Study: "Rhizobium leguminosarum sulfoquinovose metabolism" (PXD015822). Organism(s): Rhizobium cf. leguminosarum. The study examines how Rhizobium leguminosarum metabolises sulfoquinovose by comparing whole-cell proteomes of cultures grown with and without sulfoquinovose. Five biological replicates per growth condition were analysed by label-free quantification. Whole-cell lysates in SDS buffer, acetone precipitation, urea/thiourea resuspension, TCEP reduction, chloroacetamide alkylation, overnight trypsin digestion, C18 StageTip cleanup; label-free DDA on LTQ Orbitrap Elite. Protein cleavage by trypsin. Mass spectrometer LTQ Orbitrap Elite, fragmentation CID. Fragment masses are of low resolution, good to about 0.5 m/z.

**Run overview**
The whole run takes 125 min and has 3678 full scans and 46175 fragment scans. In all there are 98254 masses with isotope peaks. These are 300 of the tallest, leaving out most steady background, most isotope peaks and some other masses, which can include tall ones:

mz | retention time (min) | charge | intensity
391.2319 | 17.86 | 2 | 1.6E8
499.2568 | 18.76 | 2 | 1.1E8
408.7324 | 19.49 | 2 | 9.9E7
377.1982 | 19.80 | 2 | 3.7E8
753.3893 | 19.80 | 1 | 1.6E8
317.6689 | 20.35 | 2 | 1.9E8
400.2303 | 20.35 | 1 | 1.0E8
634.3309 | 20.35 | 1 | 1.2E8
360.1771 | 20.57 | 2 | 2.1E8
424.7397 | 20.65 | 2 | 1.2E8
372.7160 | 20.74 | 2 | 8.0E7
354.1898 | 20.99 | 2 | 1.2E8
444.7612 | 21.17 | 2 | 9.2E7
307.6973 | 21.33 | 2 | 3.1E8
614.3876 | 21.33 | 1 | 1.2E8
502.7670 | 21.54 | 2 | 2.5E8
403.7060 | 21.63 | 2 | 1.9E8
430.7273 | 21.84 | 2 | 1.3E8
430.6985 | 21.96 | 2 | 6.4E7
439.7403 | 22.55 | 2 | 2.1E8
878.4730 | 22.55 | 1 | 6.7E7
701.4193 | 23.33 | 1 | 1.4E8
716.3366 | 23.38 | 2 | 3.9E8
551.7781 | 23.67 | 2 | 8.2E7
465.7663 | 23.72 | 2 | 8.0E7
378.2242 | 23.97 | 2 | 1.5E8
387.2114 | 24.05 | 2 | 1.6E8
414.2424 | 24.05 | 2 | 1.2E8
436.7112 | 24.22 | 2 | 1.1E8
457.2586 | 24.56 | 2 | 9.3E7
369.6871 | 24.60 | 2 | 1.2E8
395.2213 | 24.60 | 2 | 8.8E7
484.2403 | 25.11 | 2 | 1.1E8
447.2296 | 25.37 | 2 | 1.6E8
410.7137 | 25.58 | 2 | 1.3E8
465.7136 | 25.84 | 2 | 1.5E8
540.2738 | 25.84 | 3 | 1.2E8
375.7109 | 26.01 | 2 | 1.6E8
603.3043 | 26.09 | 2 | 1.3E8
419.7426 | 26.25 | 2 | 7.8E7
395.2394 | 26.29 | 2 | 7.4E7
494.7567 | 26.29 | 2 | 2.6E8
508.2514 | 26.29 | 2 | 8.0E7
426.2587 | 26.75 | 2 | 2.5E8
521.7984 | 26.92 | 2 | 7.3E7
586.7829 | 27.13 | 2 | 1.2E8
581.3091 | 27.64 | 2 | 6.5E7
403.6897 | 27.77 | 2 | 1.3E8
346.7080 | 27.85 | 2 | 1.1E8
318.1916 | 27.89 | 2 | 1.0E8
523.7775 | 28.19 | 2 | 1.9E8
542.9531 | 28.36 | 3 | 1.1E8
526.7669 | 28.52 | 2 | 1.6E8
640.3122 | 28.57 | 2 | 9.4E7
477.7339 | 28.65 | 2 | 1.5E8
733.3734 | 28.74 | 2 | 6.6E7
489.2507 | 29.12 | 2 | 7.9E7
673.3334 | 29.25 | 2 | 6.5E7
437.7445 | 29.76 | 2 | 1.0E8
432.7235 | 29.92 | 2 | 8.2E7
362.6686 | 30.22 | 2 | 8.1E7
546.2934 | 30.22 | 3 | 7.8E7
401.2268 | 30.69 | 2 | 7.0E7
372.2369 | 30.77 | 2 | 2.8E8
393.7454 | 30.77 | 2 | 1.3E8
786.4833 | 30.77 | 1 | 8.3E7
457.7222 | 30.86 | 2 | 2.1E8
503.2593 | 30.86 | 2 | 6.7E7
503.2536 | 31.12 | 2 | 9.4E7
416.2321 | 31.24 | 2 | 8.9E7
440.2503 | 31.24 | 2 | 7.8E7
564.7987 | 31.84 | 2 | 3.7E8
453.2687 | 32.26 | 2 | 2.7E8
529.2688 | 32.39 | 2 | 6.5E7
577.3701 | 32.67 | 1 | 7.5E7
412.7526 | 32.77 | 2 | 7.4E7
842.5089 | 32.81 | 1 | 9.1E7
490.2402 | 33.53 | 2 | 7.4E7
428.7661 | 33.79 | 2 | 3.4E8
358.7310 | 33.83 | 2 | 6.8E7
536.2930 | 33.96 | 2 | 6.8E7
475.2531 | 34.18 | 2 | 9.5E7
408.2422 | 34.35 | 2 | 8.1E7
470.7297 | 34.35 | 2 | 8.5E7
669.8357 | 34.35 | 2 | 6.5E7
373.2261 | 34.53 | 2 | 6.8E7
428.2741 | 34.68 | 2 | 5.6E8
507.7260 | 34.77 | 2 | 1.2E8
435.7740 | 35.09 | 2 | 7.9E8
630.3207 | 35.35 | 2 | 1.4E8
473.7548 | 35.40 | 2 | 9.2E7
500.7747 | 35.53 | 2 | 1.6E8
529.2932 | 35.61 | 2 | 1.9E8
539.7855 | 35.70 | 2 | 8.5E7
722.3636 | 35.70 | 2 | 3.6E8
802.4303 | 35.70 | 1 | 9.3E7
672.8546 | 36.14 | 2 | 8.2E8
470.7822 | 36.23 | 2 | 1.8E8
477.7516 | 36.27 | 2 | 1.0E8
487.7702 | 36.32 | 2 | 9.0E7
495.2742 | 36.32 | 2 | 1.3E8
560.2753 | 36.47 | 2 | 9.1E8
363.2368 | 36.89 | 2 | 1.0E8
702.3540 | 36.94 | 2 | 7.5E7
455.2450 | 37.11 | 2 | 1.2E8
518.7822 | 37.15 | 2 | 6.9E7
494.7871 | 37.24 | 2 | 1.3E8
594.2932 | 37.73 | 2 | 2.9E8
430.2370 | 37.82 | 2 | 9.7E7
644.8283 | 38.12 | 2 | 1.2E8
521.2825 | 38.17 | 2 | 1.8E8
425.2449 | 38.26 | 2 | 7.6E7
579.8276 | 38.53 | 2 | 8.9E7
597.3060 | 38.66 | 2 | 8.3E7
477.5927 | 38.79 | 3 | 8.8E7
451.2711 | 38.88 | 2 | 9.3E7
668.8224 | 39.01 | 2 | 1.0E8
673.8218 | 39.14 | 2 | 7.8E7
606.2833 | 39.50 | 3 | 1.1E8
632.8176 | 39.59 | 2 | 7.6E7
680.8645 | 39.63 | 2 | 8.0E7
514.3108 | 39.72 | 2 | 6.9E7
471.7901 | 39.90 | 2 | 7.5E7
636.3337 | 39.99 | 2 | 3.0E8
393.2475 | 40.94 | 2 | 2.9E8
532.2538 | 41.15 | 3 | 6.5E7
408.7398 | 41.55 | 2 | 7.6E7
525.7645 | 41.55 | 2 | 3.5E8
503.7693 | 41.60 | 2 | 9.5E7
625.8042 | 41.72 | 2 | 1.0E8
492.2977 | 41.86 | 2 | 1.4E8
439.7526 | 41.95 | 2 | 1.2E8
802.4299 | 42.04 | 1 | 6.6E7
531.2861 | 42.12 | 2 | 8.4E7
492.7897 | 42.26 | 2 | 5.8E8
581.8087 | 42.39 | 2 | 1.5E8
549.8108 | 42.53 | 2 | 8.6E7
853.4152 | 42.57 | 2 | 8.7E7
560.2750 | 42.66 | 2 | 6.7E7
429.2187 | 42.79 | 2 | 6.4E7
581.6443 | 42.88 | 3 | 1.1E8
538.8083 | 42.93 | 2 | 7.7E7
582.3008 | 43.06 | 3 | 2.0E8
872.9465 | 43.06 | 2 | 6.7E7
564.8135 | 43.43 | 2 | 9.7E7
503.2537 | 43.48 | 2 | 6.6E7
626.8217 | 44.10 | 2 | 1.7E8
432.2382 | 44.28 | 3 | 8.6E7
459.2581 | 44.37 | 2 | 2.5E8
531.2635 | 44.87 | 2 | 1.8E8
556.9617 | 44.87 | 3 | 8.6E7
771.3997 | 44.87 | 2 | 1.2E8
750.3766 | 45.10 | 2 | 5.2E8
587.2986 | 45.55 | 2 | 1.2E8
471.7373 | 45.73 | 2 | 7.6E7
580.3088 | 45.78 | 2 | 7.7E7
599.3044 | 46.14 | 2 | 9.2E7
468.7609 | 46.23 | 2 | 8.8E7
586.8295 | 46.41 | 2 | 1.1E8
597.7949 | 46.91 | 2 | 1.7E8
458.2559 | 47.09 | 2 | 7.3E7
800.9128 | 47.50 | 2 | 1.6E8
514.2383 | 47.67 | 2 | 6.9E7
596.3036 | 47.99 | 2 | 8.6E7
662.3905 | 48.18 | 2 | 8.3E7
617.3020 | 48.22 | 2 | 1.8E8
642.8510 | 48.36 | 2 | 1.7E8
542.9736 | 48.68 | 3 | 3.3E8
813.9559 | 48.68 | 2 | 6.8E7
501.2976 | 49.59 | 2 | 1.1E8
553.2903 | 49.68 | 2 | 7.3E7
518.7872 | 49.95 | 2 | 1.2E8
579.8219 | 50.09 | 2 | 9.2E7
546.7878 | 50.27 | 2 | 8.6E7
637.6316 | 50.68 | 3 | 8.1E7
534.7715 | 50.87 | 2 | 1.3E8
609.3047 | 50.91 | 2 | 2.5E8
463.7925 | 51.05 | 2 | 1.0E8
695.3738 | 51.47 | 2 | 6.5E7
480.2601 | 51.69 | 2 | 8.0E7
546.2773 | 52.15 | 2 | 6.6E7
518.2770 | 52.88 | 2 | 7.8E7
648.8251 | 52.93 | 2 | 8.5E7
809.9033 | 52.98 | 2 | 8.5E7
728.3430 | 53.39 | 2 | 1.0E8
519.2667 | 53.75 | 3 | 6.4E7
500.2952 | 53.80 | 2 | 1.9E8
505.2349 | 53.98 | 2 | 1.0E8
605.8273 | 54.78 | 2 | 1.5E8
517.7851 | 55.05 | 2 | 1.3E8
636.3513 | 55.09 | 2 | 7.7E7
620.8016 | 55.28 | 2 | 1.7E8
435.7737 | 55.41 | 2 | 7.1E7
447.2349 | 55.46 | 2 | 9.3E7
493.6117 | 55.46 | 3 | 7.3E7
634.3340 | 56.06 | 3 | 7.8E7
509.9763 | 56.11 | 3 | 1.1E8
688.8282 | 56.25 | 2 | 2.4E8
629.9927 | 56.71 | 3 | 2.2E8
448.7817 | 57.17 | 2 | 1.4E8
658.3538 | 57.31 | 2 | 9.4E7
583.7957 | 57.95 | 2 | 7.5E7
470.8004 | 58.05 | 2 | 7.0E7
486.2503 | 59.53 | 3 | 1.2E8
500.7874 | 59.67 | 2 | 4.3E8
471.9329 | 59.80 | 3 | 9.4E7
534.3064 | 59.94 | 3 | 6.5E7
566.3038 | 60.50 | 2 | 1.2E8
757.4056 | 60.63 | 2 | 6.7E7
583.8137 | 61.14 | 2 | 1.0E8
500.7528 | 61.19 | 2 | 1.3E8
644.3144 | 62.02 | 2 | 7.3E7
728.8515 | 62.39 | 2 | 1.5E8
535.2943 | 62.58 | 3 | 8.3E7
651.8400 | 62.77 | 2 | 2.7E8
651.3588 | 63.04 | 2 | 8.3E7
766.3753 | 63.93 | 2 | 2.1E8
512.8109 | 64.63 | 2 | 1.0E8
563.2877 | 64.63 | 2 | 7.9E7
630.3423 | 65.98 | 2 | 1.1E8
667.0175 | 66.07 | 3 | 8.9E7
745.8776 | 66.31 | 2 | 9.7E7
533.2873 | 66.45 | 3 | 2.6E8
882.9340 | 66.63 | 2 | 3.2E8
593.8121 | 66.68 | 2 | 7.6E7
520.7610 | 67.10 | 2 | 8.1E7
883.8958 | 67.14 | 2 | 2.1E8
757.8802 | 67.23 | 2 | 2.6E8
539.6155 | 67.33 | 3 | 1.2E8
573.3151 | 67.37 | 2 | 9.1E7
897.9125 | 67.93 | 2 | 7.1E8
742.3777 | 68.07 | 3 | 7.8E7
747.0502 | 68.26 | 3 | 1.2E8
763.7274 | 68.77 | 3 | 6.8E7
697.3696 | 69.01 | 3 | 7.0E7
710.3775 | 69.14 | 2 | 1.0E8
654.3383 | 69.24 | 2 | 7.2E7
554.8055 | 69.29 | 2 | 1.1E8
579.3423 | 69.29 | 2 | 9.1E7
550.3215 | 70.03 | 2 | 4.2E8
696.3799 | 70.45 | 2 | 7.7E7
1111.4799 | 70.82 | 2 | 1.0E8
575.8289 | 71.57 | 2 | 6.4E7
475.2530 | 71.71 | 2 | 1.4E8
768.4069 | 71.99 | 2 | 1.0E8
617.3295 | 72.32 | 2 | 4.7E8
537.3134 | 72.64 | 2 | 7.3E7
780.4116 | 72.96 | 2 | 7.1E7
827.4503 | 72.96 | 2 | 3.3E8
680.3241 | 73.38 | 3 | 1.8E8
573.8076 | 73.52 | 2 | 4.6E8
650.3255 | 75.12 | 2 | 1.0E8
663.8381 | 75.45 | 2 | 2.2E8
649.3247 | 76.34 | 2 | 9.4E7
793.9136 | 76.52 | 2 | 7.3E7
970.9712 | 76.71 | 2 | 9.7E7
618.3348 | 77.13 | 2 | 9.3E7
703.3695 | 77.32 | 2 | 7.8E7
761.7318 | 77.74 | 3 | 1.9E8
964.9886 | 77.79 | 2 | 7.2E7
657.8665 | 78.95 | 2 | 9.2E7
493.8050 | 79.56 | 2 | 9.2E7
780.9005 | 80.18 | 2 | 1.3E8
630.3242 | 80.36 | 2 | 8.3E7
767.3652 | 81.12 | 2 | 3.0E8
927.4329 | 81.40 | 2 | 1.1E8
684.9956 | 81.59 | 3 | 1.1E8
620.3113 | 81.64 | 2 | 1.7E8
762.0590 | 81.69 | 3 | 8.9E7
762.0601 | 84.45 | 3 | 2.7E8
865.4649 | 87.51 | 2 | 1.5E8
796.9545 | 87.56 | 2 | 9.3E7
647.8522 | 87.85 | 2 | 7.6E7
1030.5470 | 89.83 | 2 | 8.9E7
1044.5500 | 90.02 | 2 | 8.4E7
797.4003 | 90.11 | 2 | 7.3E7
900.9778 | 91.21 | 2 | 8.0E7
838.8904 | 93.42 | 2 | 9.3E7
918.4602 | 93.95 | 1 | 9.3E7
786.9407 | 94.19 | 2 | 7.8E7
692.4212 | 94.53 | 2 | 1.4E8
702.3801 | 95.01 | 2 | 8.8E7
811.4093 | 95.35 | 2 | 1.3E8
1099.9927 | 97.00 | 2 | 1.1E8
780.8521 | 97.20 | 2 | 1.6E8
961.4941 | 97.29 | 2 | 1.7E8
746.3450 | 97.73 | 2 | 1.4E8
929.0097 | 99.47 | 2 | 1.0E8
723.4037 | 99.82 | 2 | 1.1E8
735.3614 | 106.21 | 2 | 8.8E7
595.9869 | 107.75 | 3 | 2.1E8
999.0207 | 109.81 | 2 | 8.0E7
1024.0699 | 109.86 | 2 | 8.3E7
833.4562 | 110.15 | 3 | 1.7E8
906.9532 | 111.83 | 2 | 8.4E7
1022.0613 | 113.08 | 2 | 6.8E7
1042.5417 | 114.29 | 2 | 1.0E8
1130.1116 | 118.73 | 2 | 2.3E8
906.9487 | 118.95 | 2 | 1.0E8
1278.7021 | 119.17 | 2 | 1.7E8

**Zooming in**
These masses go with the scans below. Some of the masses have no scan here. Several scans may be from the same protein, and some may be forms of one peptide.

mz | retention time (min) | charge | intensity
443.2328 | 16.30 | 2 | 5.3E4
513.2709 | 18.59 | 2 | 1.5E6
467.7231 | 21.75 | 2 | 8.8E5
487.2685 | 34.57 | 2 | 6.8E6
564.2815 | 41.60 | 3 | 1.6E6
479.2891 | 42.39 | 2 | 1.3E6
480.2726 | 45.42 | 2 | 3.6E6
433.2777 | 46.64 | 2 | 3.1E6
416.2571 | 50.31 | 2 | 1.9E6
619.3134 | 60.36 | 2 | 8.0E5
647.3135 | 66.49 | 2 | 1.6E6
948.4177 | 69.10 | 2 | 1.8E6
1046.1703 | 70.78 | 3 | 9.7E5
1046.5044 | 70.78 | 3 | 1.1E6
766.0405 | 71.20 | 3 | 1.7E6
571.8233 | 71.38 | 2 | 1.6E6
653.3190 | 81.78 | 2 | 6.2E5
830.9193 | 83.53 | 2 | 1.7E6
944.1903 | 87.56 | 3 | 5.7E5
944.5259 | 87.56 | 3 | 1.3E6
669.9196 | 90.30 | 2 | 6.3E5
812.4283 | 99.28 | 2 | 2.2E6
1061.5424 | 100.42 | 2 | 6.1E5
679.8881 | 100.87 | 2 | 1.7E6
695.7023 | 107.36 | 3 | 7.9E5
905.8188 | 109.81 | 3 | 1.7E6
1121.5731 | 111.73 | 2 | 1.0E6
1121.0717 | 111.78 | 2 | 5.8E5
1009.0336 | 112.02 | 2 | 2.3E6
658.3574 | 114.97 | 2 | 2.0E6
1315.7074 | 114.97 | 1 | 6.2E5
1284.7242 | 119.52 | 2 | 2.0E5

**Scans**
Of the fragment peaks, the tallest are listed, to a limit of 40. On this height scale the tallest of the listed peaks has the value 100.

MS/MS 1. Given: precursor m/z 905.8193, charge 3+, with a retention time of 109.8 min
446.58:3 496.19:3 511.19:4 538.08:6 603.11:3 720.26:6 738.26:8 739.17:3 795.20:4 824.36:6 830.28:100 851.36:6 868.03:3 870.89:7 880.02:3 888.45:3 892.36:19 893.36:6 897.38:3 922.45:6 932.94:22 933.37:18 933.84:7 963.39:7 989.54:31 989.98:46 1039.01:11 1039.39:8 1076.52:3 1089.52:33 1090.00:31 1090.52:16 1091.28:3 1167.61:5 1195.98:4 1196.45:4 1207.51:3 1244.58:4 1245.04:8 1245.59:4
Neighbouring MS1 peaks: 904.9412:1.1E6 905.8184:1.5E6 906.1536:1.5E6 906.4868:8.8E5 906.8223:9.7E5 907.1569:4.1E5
Candidate: GGLPGGVTVIAPAFTDDALAPLADALHR
Posterior probability: 99%
Fragment assignments:
ion	m/z
y4	496.19
y7	795.20
y8	892.36
y9	963.39
y10	1076.52
y17^2	897.38
y18^2	932.94
y19^2	989.98
y20^2	1039.01
y21^2	1089.52
y23^2	1167.61
y24^2	1195.98
y25^3	830.28
b7	538.08
b9	738.26
b10	851.36
b11	922.45
b9-18	720.26
b9 M+1	739.17
y8 M+1	893.36

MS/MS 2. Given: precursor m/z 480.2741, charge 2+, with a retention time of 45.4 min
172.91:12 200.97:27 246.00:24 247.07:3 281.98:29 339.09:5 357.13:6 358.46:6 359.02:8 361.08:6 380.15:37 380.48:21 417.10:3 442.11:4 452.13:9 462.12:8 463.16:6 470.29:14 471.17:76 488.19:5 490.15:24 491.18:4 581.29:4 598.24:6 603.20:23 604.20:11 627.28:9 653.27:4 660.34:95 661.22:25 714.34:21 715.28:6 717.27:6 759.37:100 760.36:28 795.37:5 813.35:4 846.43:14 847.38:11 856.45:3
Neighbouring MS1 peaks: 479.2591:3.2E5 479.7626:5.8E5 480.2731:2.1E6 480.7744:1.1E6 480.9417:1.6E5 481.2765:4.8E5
Candidate: LSVGIEDVK
Posterior probability: 99%
Fragment assignments:
ion	m/z
y3	361.08
y4	490.15
y5	603.20
y6	660.34
y7	759.37
y7^2	380.15
y8	846.43
b2	200.97
b4	357.13
b5	470.29
b7	714.34
b8	813.35
b3-18	281.98
b4-18	339.09
b5-18	452.13
b6-18	581.29
b8-18	795.37
y2 or y4^2	246.00
precursor-18^2	471.17
y4 M+1	491.18
y5 M+1	604.20
y6 M+1	661.22
b7 M+1	715.28
y7 M+1	760.36

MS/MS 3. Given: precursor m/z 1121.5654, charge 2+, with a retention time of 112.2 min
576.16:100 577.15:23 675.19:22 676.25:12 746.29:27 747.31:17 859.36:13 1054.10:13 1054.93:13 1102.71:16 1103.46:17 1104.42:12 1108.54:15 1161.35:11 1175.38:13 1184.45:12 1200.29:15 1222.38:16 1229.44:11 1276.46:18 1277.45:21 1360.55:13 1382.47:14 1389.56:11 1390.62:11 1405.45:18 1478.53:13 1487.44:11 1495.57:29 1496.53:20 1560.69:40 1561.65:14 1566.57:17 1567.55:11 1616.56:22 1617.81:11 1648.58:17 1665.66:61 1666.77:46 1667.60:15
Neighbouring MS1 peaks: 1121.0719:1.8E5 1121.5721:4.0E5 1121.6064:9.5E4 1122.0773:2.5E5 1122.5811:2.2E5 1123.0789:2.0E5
Candidate: YTNFVN(+0.98)LLDC(+57.02)AAIAVPAGFGK
Posterior probability: 60%
Alternatives: YTN(+0.98)FVNLLDC(+57.02)AAIAVPAGFGK (15%); YTNFVNLLDC(+57.02)AAIAVPAGFGK via the M+1 peak (5%); something unlisted (20%)
Fragment assignments under the best match:
ion	m/z
y6	576.16
y7	675.19
y8	746.29
y9	859.36
y12	1161.35
y13	1276.46
y14	1389.56
b13-18	1478.53
b15-18	1648.58
y6 M+1	577.15
y7 M+1	676.25
y8 M+1	747.31
y14 M+1	1390.62

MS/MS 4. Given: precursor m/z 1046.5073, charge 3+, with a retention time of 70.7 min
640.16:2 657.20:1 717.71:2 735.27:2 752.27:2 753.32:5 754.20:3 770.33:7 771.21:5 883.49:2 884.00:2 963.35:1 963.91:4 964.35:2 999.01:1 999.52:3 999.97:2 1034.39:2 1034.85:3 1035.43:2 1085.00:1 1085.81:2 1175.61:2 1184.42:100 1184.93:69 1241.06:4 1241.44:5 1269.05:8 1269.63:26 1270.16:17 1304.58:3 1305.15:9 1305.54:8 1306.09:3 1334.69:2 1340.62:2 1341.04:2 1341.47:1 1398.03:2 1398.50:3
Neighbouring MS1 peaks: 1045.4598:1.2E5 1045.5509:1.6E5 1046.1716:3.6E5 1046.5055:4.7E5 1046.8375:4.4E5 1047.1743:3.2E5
Candidate: DNIDAAGLPTTAAC(+57.02)PAYAYRPEADSTVVAR via the M+1 peak
Posterior probability: 90%
Fragment assignments:
ion	m/z
y16^2	883.49
y19^2	1034.85
y22^2	1184.42
y24^2	1269.05
y25^2	1304.58
b8-18	752.27
b8-17	753.32
b8-17 M+1	754.20

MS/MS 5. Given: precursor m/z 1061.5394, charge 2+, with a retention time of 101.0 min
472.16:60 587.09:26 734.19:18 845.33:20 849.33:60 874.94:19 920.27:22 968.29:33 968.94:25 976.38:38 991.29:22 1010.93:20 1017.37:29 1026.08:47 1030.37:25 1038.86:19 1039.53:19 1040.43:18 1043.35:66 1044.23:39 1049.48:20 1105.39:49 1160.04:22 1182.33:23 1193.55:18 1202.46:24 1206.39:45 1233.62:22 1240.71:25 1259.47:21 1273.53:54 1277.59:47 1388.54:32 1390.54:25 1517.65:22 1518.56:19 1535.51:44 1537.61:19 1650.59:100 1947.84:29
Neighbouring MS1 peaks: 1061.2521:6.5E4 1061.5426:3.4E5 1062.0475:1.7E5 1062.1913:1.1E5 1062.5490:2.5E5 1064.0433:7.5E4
Candidate: LAAVETFLATNAADFDPTVR
Posterior probability: 99%
Fragment assignments:
ion	m/z
y4	472.16
y5	587.09
y6	734.19
y7	849.33
y8	920.27
y9	991.29
y10	1105.39
y11	1206.39
y12	1277.59
y13	1390.54
y14	1537.61
b8	845.33
b10	1017.37
b12	1202.46
b13	1273.53
b14	1388.54
b15	1535.51
b16	1650.59
b19	1947.84
y12-18	1259.47
b15-18	1517.65

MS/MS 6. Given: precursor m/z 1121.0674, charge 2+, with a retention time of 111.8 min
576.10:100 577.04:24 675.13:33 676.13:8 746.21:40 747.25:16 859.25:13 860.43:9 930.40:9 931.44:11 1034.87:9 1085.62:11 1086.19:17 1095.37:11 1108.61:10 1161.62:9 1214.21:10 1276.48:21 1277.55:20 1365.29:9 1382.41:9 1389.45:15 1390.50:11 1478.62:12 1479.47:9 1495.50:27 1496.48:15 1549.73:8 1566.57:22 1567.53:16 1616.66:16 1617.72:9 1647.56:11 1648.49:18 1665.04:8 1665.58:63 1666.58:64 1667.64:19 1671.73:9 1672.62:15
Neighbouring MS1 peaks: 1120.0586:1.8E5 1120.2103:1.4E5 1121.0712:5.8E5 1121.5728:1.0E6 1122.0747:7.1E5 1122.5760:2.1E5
Candidate: YTNFVNLLDC(+57.02)AAIAVPAGFGK
Posterior probability: 90%
Fragment assignments:
ion	m/z
y6	576.10
y7	675.13
y8	746.21
y9	859.25
y10	930.40
y13	1276.48
y14	1389.45
y16	1616.66
b12	1382.41
b13	1495.50
b14	1566.57
b15	1665.58
b15-18	1647.56
y6 M+1	577.04
y7 M+1	676.13
y8 M+1	747.25
y9 M+1	860.43
y13 M+1	1277.55
y14 M+1	1390.50
b13 M+1	1496.48
b14 M+1	1567.53
y16 M+1	1617.72
b15 M+1	1666.58

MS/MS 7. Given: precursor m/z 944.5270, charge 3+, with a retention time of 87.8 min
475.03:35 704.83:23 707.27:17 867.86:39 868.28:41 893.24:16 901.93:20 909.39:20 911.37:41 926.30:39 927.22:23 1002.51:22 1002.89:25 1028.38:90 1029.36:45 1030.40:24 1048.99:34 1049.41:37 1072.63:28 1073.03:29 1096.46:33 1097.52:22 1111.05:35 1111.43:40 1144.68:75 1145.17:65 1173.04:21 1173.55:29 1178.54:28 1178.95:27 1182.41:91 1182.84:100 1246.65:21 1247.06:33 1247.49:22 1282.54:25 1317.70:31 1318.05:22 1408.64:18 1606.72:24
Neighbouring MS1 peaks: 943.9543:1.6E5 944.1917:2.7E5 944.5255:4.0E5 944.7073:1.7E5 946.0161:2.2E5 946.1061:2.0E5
Candidate: VPAAFNNLVGIKPTPGLLPNTGAIPAC(+57.02)K via the M+1 peak
Posterior probability: 90%
Fragment assignments:
ion	m/z
y4	475.03
y10	1028.38
y14	1408.64
y14^2	704.83
y16	1606.72
y17^2	868.28
y20^2	1002.89
y23^2	1173.55
y24^2	1247.06
y25^2	1282.54
y26^2	1317.70
y27^3	911.37
b9	926.30
b11	1096.46
b18^2	901.93
b24^2	1178.54
b9-17	909.39
b21-18^2	1048.99
b18-18^2 or b18-17^2	893.24
b9 M+1	927.22
y10 M+1	1029.36
b11 M+1	1097.52

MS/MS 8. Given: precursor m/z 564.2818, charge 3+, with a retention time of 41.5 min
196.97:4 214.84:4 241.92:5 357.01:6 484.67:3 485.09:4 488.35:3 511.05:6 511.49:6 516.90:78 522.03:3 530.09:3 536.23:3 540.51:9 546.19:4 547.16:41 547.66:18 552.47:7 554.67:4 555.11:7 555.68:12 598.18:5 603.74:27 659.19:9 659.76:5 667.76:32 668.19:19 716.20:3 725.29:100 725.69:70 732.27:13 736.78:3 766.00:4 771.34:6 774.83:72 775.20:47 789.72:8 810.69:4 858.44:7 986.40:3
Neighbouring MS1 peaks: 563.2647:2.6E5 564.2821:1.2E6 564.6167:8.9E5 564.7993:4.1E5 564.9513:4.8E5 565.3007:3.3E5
Candidate: AAVDQLPAIEC(+57.02)PNHR
Posterior probability: 99%
Fragment assignments:
ion	m/z
y9^2	547.16
y10^2	603.74
y11^2	667.76
y12^2	725.29
y13^2	774.83
y13^3	516.90
y14^3	540.51
b3	241.92
b4	357.01
b5	485.09
b6	598.18
y11-17^2 or y11-18^2	659.19

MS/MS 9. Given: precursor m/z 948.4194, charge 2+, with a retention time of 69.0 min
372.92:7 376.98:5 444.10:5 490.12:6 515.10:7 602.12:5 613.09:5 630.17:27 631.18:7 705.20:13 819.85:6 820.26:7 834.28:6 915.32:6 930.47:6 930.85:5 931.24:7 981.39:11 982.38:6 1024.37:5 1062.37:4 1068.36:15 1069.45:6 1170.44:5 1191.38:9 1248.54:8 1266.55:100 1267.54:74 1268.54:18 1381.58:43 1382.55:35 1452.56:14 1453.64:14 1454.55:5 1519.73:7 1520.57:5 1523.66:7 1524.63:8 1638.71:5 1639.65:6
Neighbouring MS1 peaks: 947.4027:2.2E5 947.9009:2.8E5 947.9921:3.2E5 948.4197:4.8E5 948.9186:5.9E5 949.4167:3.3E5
Candidate: WADAADPTSFESQIDDK
Posterior probability: 99%
Fragment assignments:
ion	m/z
y3	376.98
y4	490.12
y6	705.20
y7	834.28
y8	981.39
y9	1068.36
y11	1266.55
y12	1381.58
y13	1452.56
y14	1523.66
y15	1638.71
y15^2	820.26
b3	372.92
b4	444.10
b5	515.10
b6	630.17
b9	915.32
b10	1062.37
b11	1191.38
b14	1519.73
y11-18	1248.54
a6	602.12
b6 M+1	631.18
y8 M+1	982.38
y9 M+1	1069.45
y11 M+1	1267.54
y12 M+1	1382.55
y13 M+1	1453.64
b14 M+1	1520.57
y15 M+1	1639.65

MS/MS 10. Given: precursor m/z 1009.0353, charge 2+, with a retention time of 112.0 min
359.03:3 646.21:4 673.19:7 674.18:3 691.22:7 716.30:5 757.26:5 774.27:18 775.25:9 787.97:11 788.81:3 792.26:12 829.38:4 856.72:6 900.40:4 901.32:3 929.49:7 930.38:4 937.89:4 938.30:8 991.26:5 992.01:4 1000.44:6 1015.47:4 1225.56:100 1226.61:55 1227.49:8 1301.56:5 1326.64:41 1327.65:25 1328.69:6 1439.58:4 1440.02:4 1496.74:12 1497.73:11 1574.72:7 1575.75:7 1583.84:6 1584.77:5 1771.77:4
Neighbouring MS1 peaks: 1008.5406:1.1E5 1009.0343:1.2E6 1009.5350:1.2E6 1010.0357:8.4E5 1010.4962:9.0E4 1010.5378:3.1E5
Candidate: AAYQSGLTPLDAIEEVIAR
Posterior probability: 99%
Fragment assignments:
ion	m/z
y3	359.03
y6	716.30
y7	829.38
y8	900.40
y9	1015.47
y11	1225.56
y12	1326.64
y13	1439.58
y14	1496.74
y15	1583.84
y17^2	937.89
b7	691.22
b8	792.26
b13	1301.56
b17	1771.77
b7-18	673.19
b8-18	774.27
y11 M+1	1226.61
y12 M+1	1327.65
y14 M+1	1497.73
y15 M+1	1584.77

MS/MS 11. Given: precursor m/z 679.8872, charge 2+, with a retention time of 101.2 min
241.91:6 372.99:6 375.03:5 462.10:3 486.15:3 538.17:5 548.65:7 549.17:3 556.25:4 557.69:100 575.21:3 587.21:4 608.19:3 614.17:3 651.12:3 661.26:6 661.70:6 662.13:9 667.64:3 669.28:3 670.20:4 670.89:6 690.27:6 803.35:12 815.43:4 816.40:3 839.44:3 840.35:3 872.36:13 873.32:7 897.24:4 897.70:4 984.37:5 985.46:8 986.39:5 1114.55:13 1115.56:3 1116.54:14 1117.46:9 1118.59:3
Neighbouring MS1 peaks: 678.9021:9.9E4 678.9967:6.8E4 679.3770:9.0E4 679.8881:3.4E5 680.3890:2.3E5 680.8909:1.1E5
Candidate: MLPTILDLSSLR
Posterior probability: 99%
Fragment assignments:
ion	m/z
y3	375.03
y4	462.10
y5	575.21
y6	690.27
y7	803.35
y10	1114.55
y10^2	557.69
b5	556.25
b6	669.28
b8	897.24
b9	984.37
b5-18	538.17
precursor-18^2	670.89
y10 M+1	1115.56

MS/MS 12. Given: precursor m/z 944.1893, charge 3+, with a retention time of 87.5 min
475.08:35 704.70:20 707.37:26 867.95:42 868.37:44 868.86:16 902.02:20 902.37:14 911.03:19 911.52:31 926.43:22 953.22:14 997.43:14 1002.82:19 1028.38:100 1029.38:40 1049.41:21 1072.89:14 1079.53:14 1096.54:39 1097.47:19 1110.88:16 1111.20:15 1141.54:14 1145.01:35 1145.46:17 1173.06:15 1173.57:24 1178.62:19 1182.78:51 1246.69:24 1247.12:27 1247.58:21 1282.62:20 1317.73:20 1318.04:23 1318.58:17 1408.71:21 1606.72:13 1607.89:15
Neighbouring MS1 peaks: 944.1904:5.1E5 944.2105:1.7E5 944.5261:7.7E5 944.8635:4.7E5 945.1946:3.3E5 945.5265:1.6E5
Candidate: VPAAFNNLVGIKPTPGLLPNTGAIPAC(+57.02)K
Posterior probability: 90%
Fragment assignments:
ion	m/z
y4	475.08
y10	1028.38
y11	1141.54
y14	1408.71
y14^2	704.70
y16	1606.72
y17^2	868.37
y19^2	953.22
y20^2	1002.82
y23^2	1173.57
y24^2	1247.12
y25^2	1282.62
y26^2	1318.04
y27^3	911.52
b9	926.43
b11	1096.54
b18^2	902.02
b24^2	1178.62
b11-17	1079.53
y10 M+1	1029.38
b11 M+1	1097.47
y16 M+1	1607.89

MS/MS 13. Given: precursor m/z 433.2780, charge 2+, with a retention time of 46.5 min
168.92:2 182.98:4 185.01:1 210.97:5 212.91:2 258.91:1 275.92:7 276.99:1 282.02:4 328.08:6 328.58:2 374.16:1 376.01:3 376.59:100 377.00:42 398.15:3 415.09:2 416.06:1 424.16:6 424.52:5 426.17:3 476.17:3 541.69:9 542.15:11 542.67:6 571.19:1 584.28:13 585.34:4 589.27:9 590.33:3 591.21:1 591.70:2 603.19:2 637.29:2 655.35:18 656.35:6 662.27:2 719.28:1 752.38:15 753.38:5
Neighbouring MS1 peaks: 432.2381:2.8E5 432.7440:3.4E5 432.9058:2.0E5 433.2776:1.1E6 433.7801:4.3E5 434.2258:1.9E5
Candidate: IPAPLGIGK
Posterior probability: 85%
Alternatives: something unlisted (15%)
Fragment assignments:
ion	m/z
y6	584.28
y7	655.35
y7^2	328.08
y8	752.38
y8^2	376.59
b2	210.97
b3	282.02
y7-18	637.29
a2	182.98
precursor-18^2	424.16
y6 M+1	585.34
y7 M+1	656.35
y8 M+1	753.38

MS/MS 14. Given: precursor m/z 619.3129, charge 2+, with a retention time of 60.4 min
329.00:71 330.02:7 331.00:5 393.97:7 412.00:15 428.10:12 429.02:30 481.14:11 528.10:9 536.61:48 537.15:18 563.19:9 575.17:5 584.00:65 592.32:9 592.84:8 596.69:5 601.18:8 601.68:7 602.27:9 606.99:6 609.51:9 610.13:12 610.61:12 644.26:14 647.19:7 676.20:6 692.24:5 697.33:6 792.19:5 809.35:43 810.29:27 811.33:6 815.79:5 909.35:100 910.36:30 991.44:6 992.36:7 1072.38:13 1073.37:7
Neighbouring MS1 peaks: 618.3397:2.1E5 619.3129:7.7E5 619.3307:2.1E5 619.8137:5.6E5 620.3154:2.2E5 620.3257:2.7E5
Candidate: none found

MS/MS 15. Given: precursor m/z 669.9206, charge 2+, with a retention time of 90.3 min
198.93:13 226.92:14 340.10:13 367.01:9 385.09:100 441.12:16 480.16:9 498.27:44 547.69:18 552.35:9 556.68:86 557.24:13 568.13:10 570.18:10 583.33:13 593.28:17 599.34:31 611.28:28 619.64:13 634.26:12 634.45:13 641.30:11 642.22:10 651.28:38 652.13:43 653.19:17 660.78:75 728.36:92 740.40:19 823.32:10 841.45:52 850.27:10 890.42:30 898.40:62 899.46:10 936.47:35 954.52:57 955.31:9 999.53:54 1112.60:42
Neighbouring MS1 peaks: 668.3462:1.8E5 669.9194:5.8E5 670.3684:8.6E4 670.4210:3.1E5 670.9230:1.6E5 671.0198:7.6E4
Candidate: LILTGIETLPLR
Posterior probability: 99%
Fragment assignments:
ion	m/z
y3	385.09
y5	599.34
y6	728.36
y7	841.45
y8	898.40
y9	999.53
y10	1112.60
y10^2	556.68
b3	340.10
b4	441.12
b6	611.28
b7	740.40
b9	954.52
b5-18	480.16
b6-18	593.28
b9-18	936.47
a6	583.33
y4 or b5	498.27
precursor-18^2	660.78
y8 M+1	899.46

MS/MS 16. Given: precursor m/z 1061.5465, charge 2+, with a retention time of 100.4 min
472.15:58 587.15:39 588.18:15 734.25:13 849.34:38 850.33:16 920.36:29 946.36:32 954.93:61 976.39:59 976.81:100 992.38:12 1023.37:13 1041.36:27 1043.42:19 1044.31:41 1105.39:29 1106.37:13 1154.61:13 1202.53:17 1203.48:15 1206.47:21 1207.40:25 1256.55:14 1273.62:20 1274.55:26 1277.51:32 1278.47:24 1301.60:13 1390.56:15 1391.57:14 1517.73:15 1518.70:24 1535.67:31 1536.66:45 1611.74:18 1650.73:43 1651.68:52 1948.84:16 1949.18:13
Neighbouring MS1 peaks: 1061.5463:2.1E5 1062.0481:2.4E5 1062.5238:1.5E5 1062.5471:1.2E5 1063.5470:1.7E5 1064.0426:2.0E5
The same precursor as scan 5. The peaks in common include that scan's y5, y6, y7, y8, y10, y11, y12 and y13.
Candidate: LAAVETFLATNAADFDPTVR
Posterior probability: 90%
Fragment assignments:
ion	m/z
y4	472.15
y5	587.15
y6	734.25
y7	849.34
y8	920.36
y10	1105.39
y11	1206.47
y12	1277.51
y13	1390.56
b12	1202.53
b13	1273.62
b15	1535.67
b16	1650.73
b13-17	1256.55
b15-18	1517.73
b15-17	1518.70
y5 M+1	588.18
y7 M+1	850.33
y10 M+1	1106.37
b12 M+1	1203.48
y12 M+1	1278.47
y13 M+1	1391.57
b16 M+1	1651.68

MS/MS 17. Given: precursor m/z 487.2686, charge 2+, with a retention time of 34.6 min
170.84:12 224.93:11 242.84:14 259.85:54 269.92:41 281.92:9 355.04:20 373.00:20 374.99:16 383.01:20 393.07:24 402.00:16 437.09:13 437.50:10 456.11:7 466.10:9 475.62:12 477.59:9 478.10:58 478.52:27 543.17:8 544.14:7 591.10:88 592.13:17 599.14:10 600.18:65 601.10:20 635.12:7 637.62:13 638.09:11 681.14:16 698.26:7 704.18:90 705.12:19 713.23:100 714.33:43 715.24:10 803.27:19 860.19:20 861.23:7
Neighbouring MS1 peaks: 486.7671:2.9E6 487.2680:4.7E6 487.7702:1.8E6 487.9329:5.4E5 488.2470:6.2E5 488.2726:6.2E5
Candidate: IGVLTDAER
Posterior probability: 99%
Fragment assignments:
ion	m/z
y3	374.99
y5	591.10
y6	704.18
y7	803.27
y7^2	402.00
y8	860.19
b2	170.84
b3	269.92
b4	383.01
b6	599.14
b5-18	466.10
a4	355.04
a5	456.11
precursor-18^2	478.10
y5 M+1	592.13
y6 M+1	705.12
y8 M+1	861.23

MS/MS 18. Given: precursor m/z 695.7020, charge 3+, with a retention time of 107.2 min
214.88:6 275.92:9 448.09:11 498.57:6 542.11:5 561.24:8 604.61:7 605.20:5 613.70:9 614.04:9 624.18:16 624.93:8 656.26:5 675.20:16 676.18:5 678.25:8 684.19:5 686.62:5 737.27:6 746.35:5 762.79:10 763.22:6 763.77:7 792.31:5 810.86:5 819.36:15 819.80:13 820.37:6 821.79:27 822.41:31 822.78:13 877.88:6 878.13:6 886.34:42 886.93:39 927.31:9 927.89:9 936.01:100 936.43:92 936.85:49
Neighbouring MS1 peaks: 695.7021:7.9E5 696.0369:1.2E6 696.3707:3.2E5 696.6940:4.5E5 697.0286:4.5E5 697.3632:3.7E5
Candidate: TLVEGLELFSHLANIGDTR
Posterior probability: 99%
Fragment assignments:
ion	m/z
y2	275.92
y4	448.09
y5	561.24
y6	675.20
y7	746.35
y9^2	498.57
y10^2	542.11
y13^2	737.27
y15^2	822.41
y16^2	886.34
y17^2	936.01
y17^3	624.18
b11^2	613.70
b14^2	762.79
b15^2	819.36
y6 M+1	676.18

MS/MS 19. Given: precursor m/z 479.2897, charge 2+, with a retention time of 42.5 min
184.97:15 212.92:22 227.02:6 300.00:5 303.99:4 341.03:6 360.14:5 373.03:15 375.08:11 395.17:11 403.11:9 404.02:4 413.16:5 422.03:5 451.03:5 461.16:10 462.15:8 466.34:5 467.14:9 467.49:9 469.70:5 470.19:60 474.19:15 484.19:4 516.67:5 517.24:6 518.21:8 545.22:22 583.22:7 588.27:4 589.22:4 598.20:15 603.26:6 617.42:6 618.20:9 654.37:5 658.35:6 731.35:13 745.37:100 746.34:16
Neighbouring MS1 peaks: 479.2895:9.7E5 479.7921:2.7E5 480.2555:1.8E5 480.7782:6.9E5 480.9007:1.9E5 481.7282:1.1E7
Candidate: LVSLAVAER
Posterior probability: 99%
Fragment assignments:
ion	m/z
y2	303.99
y3	375.08
y4	474.19
y5	545.22
y6	658.35
y7	745.37
b3	300.00
b4	413.16
b5	484.19
b6	583.22
b7	654.37
b4-18	395.17
b5-18	466.34
a2	184.97
precursor-18^2	470.19
y7 M+1	746.34

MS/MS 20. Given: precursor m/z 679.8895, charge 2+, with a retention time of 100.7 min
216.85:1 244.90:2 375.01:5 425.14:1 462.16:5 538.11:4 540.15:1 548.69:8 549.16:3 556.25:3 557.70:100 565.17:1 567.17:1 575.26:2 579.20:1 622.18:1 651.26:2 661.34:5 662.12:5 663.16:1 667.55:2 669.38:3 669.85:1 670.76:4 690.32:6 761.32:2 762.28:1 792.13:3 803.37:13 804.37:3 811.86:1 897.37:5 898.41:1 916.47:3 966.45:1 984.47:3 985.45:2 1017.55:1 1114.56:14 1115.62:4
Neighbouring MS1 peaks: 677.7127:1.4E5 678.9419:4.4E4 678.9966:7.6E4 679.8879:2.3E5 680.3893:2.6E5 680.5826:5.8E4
Same precursor as scan 11. The peaks in common include that scan's b9, y3, y4, y5, y6, y7, y10 and y10^2.
Candidate: MLPTILDLSSLR
Posterior probability: 99%
Fragment assignments:
ion	m/z
y3	375.01
y4	462.16
y5	575.26
y6	690.32
y7	803.37
y8	916.47
y10	1114.56
y10^2	557.70
b2	244.90
b5	556.25
b6	669.38
b8	897.37
b9	984.47
b4-18	425.14
b5-18	538.11
b6-18	651.26
b9-18	966.45
precursor-18^2	670.76
y7 M+1	804.37
b9 M+1	985.45
y10 M+1	1115.62

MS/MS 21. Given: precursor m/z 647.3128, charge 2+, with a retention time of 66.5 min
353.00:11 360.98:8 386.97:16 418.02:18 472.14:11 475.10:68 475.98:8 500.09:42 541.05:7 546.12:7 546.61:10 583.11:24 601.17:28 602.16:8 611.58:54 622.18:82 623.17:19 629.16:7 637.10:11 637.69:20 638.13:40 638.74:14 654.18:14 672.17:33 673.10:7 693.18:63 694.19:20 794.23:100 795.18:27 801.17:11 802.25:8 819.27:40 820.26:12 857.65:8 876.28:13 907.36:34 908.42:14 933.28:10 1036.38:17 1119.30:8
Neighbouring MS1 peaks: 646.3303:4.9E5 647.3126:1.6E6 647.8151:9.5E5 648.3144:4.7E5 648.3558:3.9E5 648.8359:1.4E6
Candidate: GAEEITAFGGWR
Posterior probability: 99%
Fragment assignments:
ion	m/z
y2	360.98
y3	418.02
y4	475.10
y5	622.18
y6	693.18
y7	794.23
y8	907.36
y9	1036.38
b4	386.97
b5	500.09
b6	601.17
b7	672.17
b8	819.27
b9	876.28
b10	933.28
b11	1119.30
b7-18	654.18
b8-18	801.17
a5	472.14
b6-18 or y10^2	583.11
precursor-18^2	638.13
y4 M+1	475.98
b6 M+1	602.16
y5 M+1	623.17
b7 M+1	673.10
y6 M+1	694.19
y7 M+1	795.18
b8 M+1	820.26
y8 M+1	908.42

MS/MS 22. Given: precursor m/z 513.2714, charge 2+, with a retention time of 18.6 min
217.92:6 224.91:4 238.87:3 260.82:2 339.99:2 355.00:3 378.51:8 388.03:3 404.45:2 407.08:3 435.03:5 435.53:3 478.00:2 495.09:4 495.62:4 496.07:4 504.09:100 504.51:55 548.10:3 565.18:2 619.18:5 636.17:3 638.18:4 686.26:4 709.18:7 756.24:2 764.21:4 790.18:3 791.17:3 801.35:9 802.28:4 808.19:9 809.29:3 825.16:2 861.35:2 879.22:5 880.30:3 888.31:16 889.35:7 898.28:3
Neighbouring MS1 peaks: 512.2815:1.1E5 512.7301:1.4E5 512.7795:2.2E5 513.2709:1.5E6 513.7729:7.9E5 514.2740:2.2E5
Candidate: HSDNAIAVAK
Posterior probability: 99%
Fragment assignments:
ion	m/z
y2	217.92
y4	388.03
y7	686.26
y8	801.35
y9	888.31
b2	224.91
b3	339.99
b6	638.18
b7	709.18
b8	808.19
b9	879.22
b8-18	790.18
b8-17	791.17
b9-18	861.35
precursor-18^2	504.09
y8 M+1	802.28
b8 M+1	809.29
b9 M+1	880.30
y9 M+1	889.35

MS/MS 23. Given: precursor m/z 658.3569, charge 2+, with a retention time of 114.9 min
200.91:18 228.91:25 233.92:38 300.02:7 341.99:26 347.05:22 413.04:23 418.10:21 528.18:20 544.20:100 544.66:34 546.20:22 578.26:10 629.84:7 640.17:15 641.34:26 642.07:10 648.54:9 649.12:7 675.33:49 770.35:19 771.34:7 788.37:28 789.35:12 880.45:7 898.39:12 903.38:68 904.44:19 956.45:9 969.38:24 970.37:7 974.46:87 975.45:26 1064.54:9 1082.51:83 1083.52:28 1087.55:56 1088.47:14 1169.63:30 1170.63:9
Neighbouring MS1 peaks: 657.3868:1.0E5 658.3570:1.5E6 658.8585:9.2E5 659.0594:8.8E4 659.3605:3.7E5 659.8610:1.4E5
Candidate: DIIADLEQALSK
Posterior probability: 99%
Fragment assignments:
ion	m/z
y2	233.92
y3	347.05
y4	418.10
y5	546.20
y6	675.33
y7	788.37
y8	903.38
y9	974.46
y10	1087.55
y10^2	544.20
b2	228.91
b3	341.99
b4	413.04
b5	528.18
b6	641.34
b7	770.35
b8	898.39
b9	969.38
b10	1082.51
b11	1169.63
y9-18	956.45
b8-18	880.45
b10-18	1064.54
a2	200.91
precursor-18^2	649.12
y7 M+1	789.35
y8 M+1	904.44
b9 M+1	970.37
y9 M+1	975.45
b10 M+1	1083.52
y10 M+1	1088.47
b11 M+1	1170.63

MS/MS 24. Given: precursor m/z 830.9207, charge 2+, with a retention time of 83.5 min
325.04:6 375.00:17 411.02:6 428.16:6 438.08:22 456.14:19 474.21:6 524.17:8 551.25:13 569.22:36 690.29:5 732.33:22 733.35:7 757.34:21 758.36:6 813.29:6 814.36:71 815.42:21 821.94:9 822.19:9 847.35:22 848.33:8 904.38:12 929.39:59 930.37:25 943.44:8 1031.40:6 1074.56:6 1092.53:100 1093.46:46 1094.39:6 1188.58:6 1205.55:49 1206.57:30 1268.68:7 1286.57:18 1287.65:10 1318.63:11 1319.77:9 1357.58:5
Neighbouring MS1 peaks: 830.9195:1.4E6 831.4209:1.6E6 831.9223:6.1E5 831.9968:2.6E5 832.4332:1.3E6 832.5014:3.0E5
Candidate: EAAALLYDGPWVAER
Posterior probability: 99%
Fragment assignments:
ion	m/z
y3	375.00
y4	474.21
y6	757.34
y7	814.36
y8	929.39
y9	1092.53
y10	1205.55
y11	1318.63
b5	456.14
b6	569.22
b7	732.33
b8	847.35
b9	904.38
b12	1286.57
b13	1357.58
y9-18	1074.56
y10-17	1188.58
b4-18	325.04
b5-18	438.08
b6-18	551.25
b12-18	1268.68
a5	428.16
precursor-18^2	822.19
b7 M+1	733.35
y6 M+1	758.36
y7 M+1	815.42
b8 M+1	848.33
y8 M+1	930.37
y9 M+1	1093.46
y10 M+1	1206.57
b12 M+1	1287.65
y11 M+1	1319.77

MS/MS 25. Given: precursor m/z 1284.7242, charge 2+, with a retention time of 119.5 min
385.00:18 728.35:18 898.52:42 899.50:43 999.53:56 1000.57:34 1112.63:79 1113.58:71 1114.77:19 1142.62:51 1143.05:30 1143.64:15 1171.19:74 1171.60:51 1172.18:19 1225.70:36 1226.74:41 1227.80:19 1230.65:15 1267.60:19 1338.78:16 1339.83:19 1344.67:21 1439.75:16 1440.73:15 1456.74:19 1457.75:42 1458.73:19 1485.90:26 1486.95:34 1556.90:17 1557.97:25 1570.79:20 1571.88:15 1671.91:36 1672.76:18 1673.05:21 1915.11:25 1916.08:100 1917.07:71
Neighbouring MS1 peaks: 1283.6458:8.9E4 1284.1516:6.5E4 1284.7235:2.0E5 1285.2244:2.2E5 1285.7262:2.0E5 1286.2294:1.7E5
Compared with scan 15, this peptide measures about 1229.61 Da heavier. Recurring here: that scan's y6, y8, y9 and y10.
Candidate: DLGPAISPFNAFLILTGIETLPLR
Posterior probability: 65%
Alternatives: DLGPALSPFNAFLILTGIETLPLR (30%)
Fragment assignments under the best match:
ion	m/z
y6	728.35
y8	898.52
y9	999.53
y10	1112.63
y11	1225.70
y12	1338.78
y13	1485.90
y14	1556.90
y17	1915.11
y21^2	1142.62
b12	1230.65
b14	1456.74
b14-17	1439.75
y9 M+1	1000.57
b14-17 M+1	1440.73

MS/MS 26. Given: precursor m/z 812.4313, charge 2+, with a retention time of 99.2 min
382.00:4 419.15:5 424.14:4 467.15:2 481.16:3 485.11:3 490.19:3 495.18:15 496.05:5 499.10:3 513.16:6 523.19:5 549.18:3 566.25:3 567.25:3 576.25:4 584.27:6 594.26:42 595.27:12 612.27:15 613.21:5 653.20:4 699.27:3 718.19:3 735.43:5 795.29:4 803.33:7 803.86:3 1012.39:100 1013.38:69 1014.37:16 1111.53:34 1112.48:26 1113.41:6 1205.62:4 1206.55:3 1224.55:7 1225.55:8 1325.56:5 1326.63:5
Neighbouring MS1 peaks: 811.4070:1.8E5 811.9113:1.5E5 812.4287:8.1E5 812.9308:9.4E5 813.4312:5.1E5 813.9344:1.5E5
Candidate: GLGATIVPFDYAPFR
Posterior probability: 99%
Fragment assignments:
ion	m/z
y3	419.15
y4	490.19
y5	653.20
y8	1012.39
y9	1111.53
y10	1224.55
y11	1325.56
b6	513.16
b7	612.27
b12	1205.62
b5-18	382.00
b6-18	495.18
b7-18	594.26
a7	584.27
precursor-18^2	803.33
b6-18 M+1	496.05
b7-18 M+1	595.27
b7 M+1	613.21
y8 M+1	1013.38
y9 M+1	1112.48

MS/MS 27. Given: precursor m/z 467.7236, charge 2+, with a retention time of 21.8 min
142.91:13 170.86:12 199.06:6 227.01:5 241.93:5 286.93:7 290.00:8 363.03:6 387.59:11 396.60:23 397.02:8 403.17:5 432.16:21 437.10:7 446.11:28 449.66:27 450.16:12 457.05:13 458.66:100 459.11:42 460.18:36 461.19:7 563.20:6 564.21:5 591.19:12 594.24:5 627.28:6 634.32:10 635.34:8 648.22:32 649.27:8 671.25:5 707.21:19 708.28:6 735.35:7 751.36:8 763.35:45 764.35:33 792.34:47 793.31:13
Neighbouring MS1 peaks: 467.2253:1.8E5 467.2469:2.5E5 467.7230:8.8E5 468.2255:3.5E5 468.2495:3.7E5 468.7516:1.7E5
Candidate: AAGSGMGIDR
Posterior probability: 99%
Fragment assignments:
ion	m/z
y2	290.00
y3	403.17
y4	460.18
y5	591.19
y6	648.22
y7	735.35
y8	792.34
y8^2	396.60
y9^2	432.16
b2	142.91
y8-18^2	387.59
b6-18	457.05
b8-18	627.28
precursor-18^2	458.66
y4 M+1	461.19
y6 M+1	649.27
y8 M+1	793.31

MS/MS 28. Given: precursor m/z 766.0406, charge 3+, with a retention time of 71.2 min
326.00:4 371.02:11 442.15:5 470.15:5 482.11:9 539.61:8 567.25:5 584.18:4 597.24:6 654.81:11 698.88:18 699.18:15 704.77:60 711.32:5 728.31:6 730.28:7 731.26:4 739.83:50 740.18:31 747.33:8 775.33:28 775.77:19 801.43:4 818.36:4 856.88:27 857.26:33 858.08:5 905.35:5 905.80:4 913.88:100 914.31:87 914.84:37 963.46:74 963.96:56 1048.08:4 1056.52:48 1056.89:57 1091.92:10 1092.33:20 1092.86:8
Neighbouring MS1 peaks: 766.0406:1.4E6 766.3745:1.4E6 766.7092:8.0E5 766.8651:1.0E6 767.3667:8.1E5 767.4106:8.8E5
Candidate: IAWVNYAGLDDDPNHALQQR
Posterior probability: 99%
Fragment assignments:
ion	m/z
y8	963.46
y8^2	482.11
y11^2	654.81
y12^2	711.32
y13^2	739.83
y14^2	775.33
y15^2	857.26
y16^2	913.88
y18^2	1056.89
y18^3	704.77
y19^2	1092.33
b3	371.02
b4	470.15
b5	584.18
b6	747.33
b7	818.36
y18-18^3	698.88
b5-17	567.25
b6-17	730.28
b7-17	801.43

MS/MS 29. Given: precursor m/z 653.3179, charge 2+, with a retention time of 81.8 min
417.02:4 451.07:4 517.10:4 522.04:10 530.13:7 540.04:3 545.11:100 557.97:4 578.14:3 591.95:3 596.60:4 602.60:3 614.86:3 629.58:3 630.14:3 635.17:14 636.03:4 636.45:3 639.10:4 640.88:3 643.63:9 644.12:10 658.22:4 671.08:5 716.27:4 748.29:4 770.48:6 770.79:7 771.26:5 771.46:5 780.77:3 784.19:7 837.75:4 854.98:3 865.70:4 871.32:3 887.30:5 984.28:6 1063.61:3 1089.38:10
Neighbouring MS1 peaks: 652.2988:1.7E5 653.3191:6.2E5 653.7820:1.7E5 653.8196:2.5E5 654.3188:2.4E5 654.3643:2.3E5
Candidate: TDPDELIAEFR
Posterior probability: 99%
Fragment assignments:
ion	m/z
y3	451.07
y4	522.04
y5	635.17
y6	748.29
y9	1089.38
y9^2	545.11
y10^2	602.60
b5	557.97
b6	671.08
b7	784.19
b9	984.28
b5-18	540.04
precursor-18^2	644.12
y5 M+1	636.03

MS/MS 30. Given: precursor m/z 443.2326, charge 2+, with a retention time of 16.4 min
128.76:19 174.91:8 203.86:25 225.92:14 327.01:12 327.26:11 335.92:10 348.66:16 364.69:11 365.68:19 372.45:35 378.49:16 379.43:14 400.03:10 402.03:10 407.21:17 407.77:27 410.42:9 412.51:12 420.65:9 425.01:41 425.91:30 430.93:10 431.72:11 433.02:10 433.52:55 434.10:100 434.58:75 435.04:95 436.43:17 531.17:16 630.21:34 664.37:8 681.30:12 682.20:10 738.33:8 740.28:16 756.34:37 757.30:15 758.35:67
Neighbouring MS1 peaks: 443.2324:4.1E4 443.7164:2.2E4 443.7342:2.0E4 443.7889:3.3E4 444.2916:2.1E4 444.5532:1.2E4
Candidate: no confident match

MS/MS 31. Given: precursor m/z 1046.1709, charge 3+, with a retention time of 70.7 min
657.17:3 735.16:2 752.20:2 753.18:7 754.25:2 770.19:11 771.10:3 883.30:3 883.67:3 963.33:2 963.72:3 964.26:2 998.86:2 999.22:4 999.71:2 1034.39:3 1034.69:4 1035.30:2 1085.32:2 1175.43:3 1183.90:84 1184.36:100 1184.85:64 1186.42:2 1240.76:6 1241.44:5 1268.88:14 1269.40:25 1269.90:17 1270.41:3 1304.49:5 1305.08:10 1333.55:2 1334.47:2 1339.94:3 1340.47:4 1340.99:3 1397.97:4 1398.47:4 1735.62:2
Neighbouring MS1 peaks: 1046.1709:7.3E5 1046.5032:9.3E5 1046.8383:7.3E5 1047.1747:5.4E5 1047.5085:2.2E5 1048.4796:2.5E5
Candidate: DNIDAAGLPTTAAC(+57.02)PAYAYRPEADSTVVAR
Posterior probability: 90%
Fragment assignments:
ion	m/z
y16^2	883.30
y17^2	963.72
y18^2	999.22
y19^2	1034.69
y20^2	1085.32
y22^2	1184.36
y23^2	1240.76
y24^2	1269.40
y25^2	1305.08
y26^2	1340.47
y27^2	1397.97
b7	657.17
b15^2	735.16
b8 or b16^2	770.19

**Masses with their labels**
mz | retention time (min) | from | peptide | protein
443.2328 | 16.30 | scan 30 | not assigned | -
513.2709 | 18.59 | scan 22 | HSDNAIAVAK | O-acetylhomoserine aminocarboxypropyltransferase (A0A7Y2R2C2)
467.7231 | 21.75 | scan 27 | AAGSGMGIDR | atzF
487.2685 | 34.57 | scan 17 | IGVLTDAER | atzF
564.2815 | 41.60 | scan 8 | AAVDQLPAIEC(+57.02)PNHR | DNA-binding transcriptional regulator (A0A154ICG1)
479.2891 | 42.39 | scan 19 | LVSLAVAER | DNA-binding transcriptional regulator (A0A154ICG1)
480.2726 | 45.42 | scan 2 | LSVGIEDVK | O-acetylhomoserine aminocarboxypropyltransferase (A0A7Y2R2C2)
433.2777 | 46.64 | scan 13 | IPAPLGIGK | atzF
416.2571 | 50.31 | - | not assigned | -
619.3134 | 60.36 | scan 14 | not assigned | -
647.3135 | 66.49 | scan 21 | GAEEITAFGGWR | atzF
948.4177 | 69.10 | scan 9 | WADAADPTSFESQIDDK | O-acetylhomoserine aminocarboxypropyltransferase (A0A7Y2R2C2)
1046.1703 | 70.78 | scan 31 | DNIDAAGLPTTAAC(+57.02)PAYAYRPEADSTVVAR | a variant or close relative of atzF
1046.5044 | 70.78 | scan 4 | DNIDAAGLPTTAAC(+57.02)PAYAYRPEADSTVVAR via the M+1 peak | a variant or close relative of atzF
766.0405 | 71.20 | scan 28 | IAWVNYAGLDDDPNHALQQR | O-acetylhomoserine aminocarboxypropyltransferase (A0A7Y2R2C2)
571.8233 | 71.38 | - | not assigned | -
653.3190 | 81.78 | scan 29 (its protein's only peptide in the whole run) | TDPDELIAEFR | IclR family transcriptional regulator (A0A179BCR6) (rests on one peptide)
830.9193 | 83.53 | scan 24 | EAAALLYDGPWVAER | atzF
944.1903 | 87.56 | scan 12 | VPAAFNNLVGIKPTPGLLPNTGAIPAC(+57.02)K | atzF
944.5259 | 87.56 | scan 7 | VPAAFNNLVGIKPTPGLLPNTGAIPAC(+57.02)K via the M+1 peak | atzF
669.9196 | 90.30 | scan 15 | LILTGIETLPLR | O-acetylhomoserine aminocarboxypropyltransferase (A0A7Y2R2C2)
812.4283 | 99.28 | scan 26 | GLGATIVPFDYAPFR | atzF
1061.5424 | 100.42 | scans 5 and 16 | LAAVETFLATNAADFDPTVR | atzF
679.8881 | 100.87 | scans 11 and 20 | MLPTILDLSSLR | atzF
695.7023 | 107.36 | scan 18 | TLVEGLELFSHLANIGDTR | O-acetylhomoserine aminocarboxypropyltransferase (A0A7Y2R2C2)
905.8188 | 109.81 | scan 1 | GGLPGGVTVIAPAFTDDALAPLADALHR | atzF
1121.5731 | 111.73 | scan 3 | YTNFVN(+0.98)LLDC(+57.02)AAIAVPAGFGK (modification uncertain) | atzF
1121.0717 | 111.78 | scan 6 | YTNFVNLLDC(+57.02)AAIAVPAGFGK | atzF
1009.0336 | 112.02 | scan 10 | AAYQSGLTPLDAIEEVIAR | atzF
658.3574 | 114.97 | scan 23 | DIIADLEQALSK | O-acetylhomoserine aminocarboxypropyltransferase (A0A7Y2R2C2)
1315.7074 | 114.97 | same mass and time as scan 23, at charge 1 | DIIADLEQALSK | O-acetylhomoserine aminocarboxypropyltransferase (A0A7Y2R2C2)
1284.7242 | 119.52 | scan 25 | DLGPAISPFNAFLILTGIETLPLR (I or L uncertain) | O-acetylhomoserine aminocarboxypropyltransferase (A0A7Y2R2C2)

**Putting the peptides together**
- Scans 1, 3, 4, 5, 6, 7, 10, 11, 12, 13, 16, 17, 20, 21, 24, 26, 27 and 31: 13 peptides of Allophanate hydrolase (atzF, A0A7Y2W5X0, Rhizobium laguerreae) or of its close relatives.
- Scans 2, 9, 15, 18, 22, 23, 25 and 28: 8 peptides of O-acetylhomoserine aminocarboxypropyltransferase (HLI17_07135, A0A7Y2R2C2, Rhizobium laguerreae). These scans cover residues 132-148, 271-294, 298-307, 315-334, 357-375 and 406-426 of its 427 residues.
- Scans 8 and 19: 2 peptides of DNA-binding transcriptional regulator (A4A59_28320, A0A154ICG1, Rhizobium leguminosarum). These scans cover residues 45-53 and 128-142 of its 317 residues.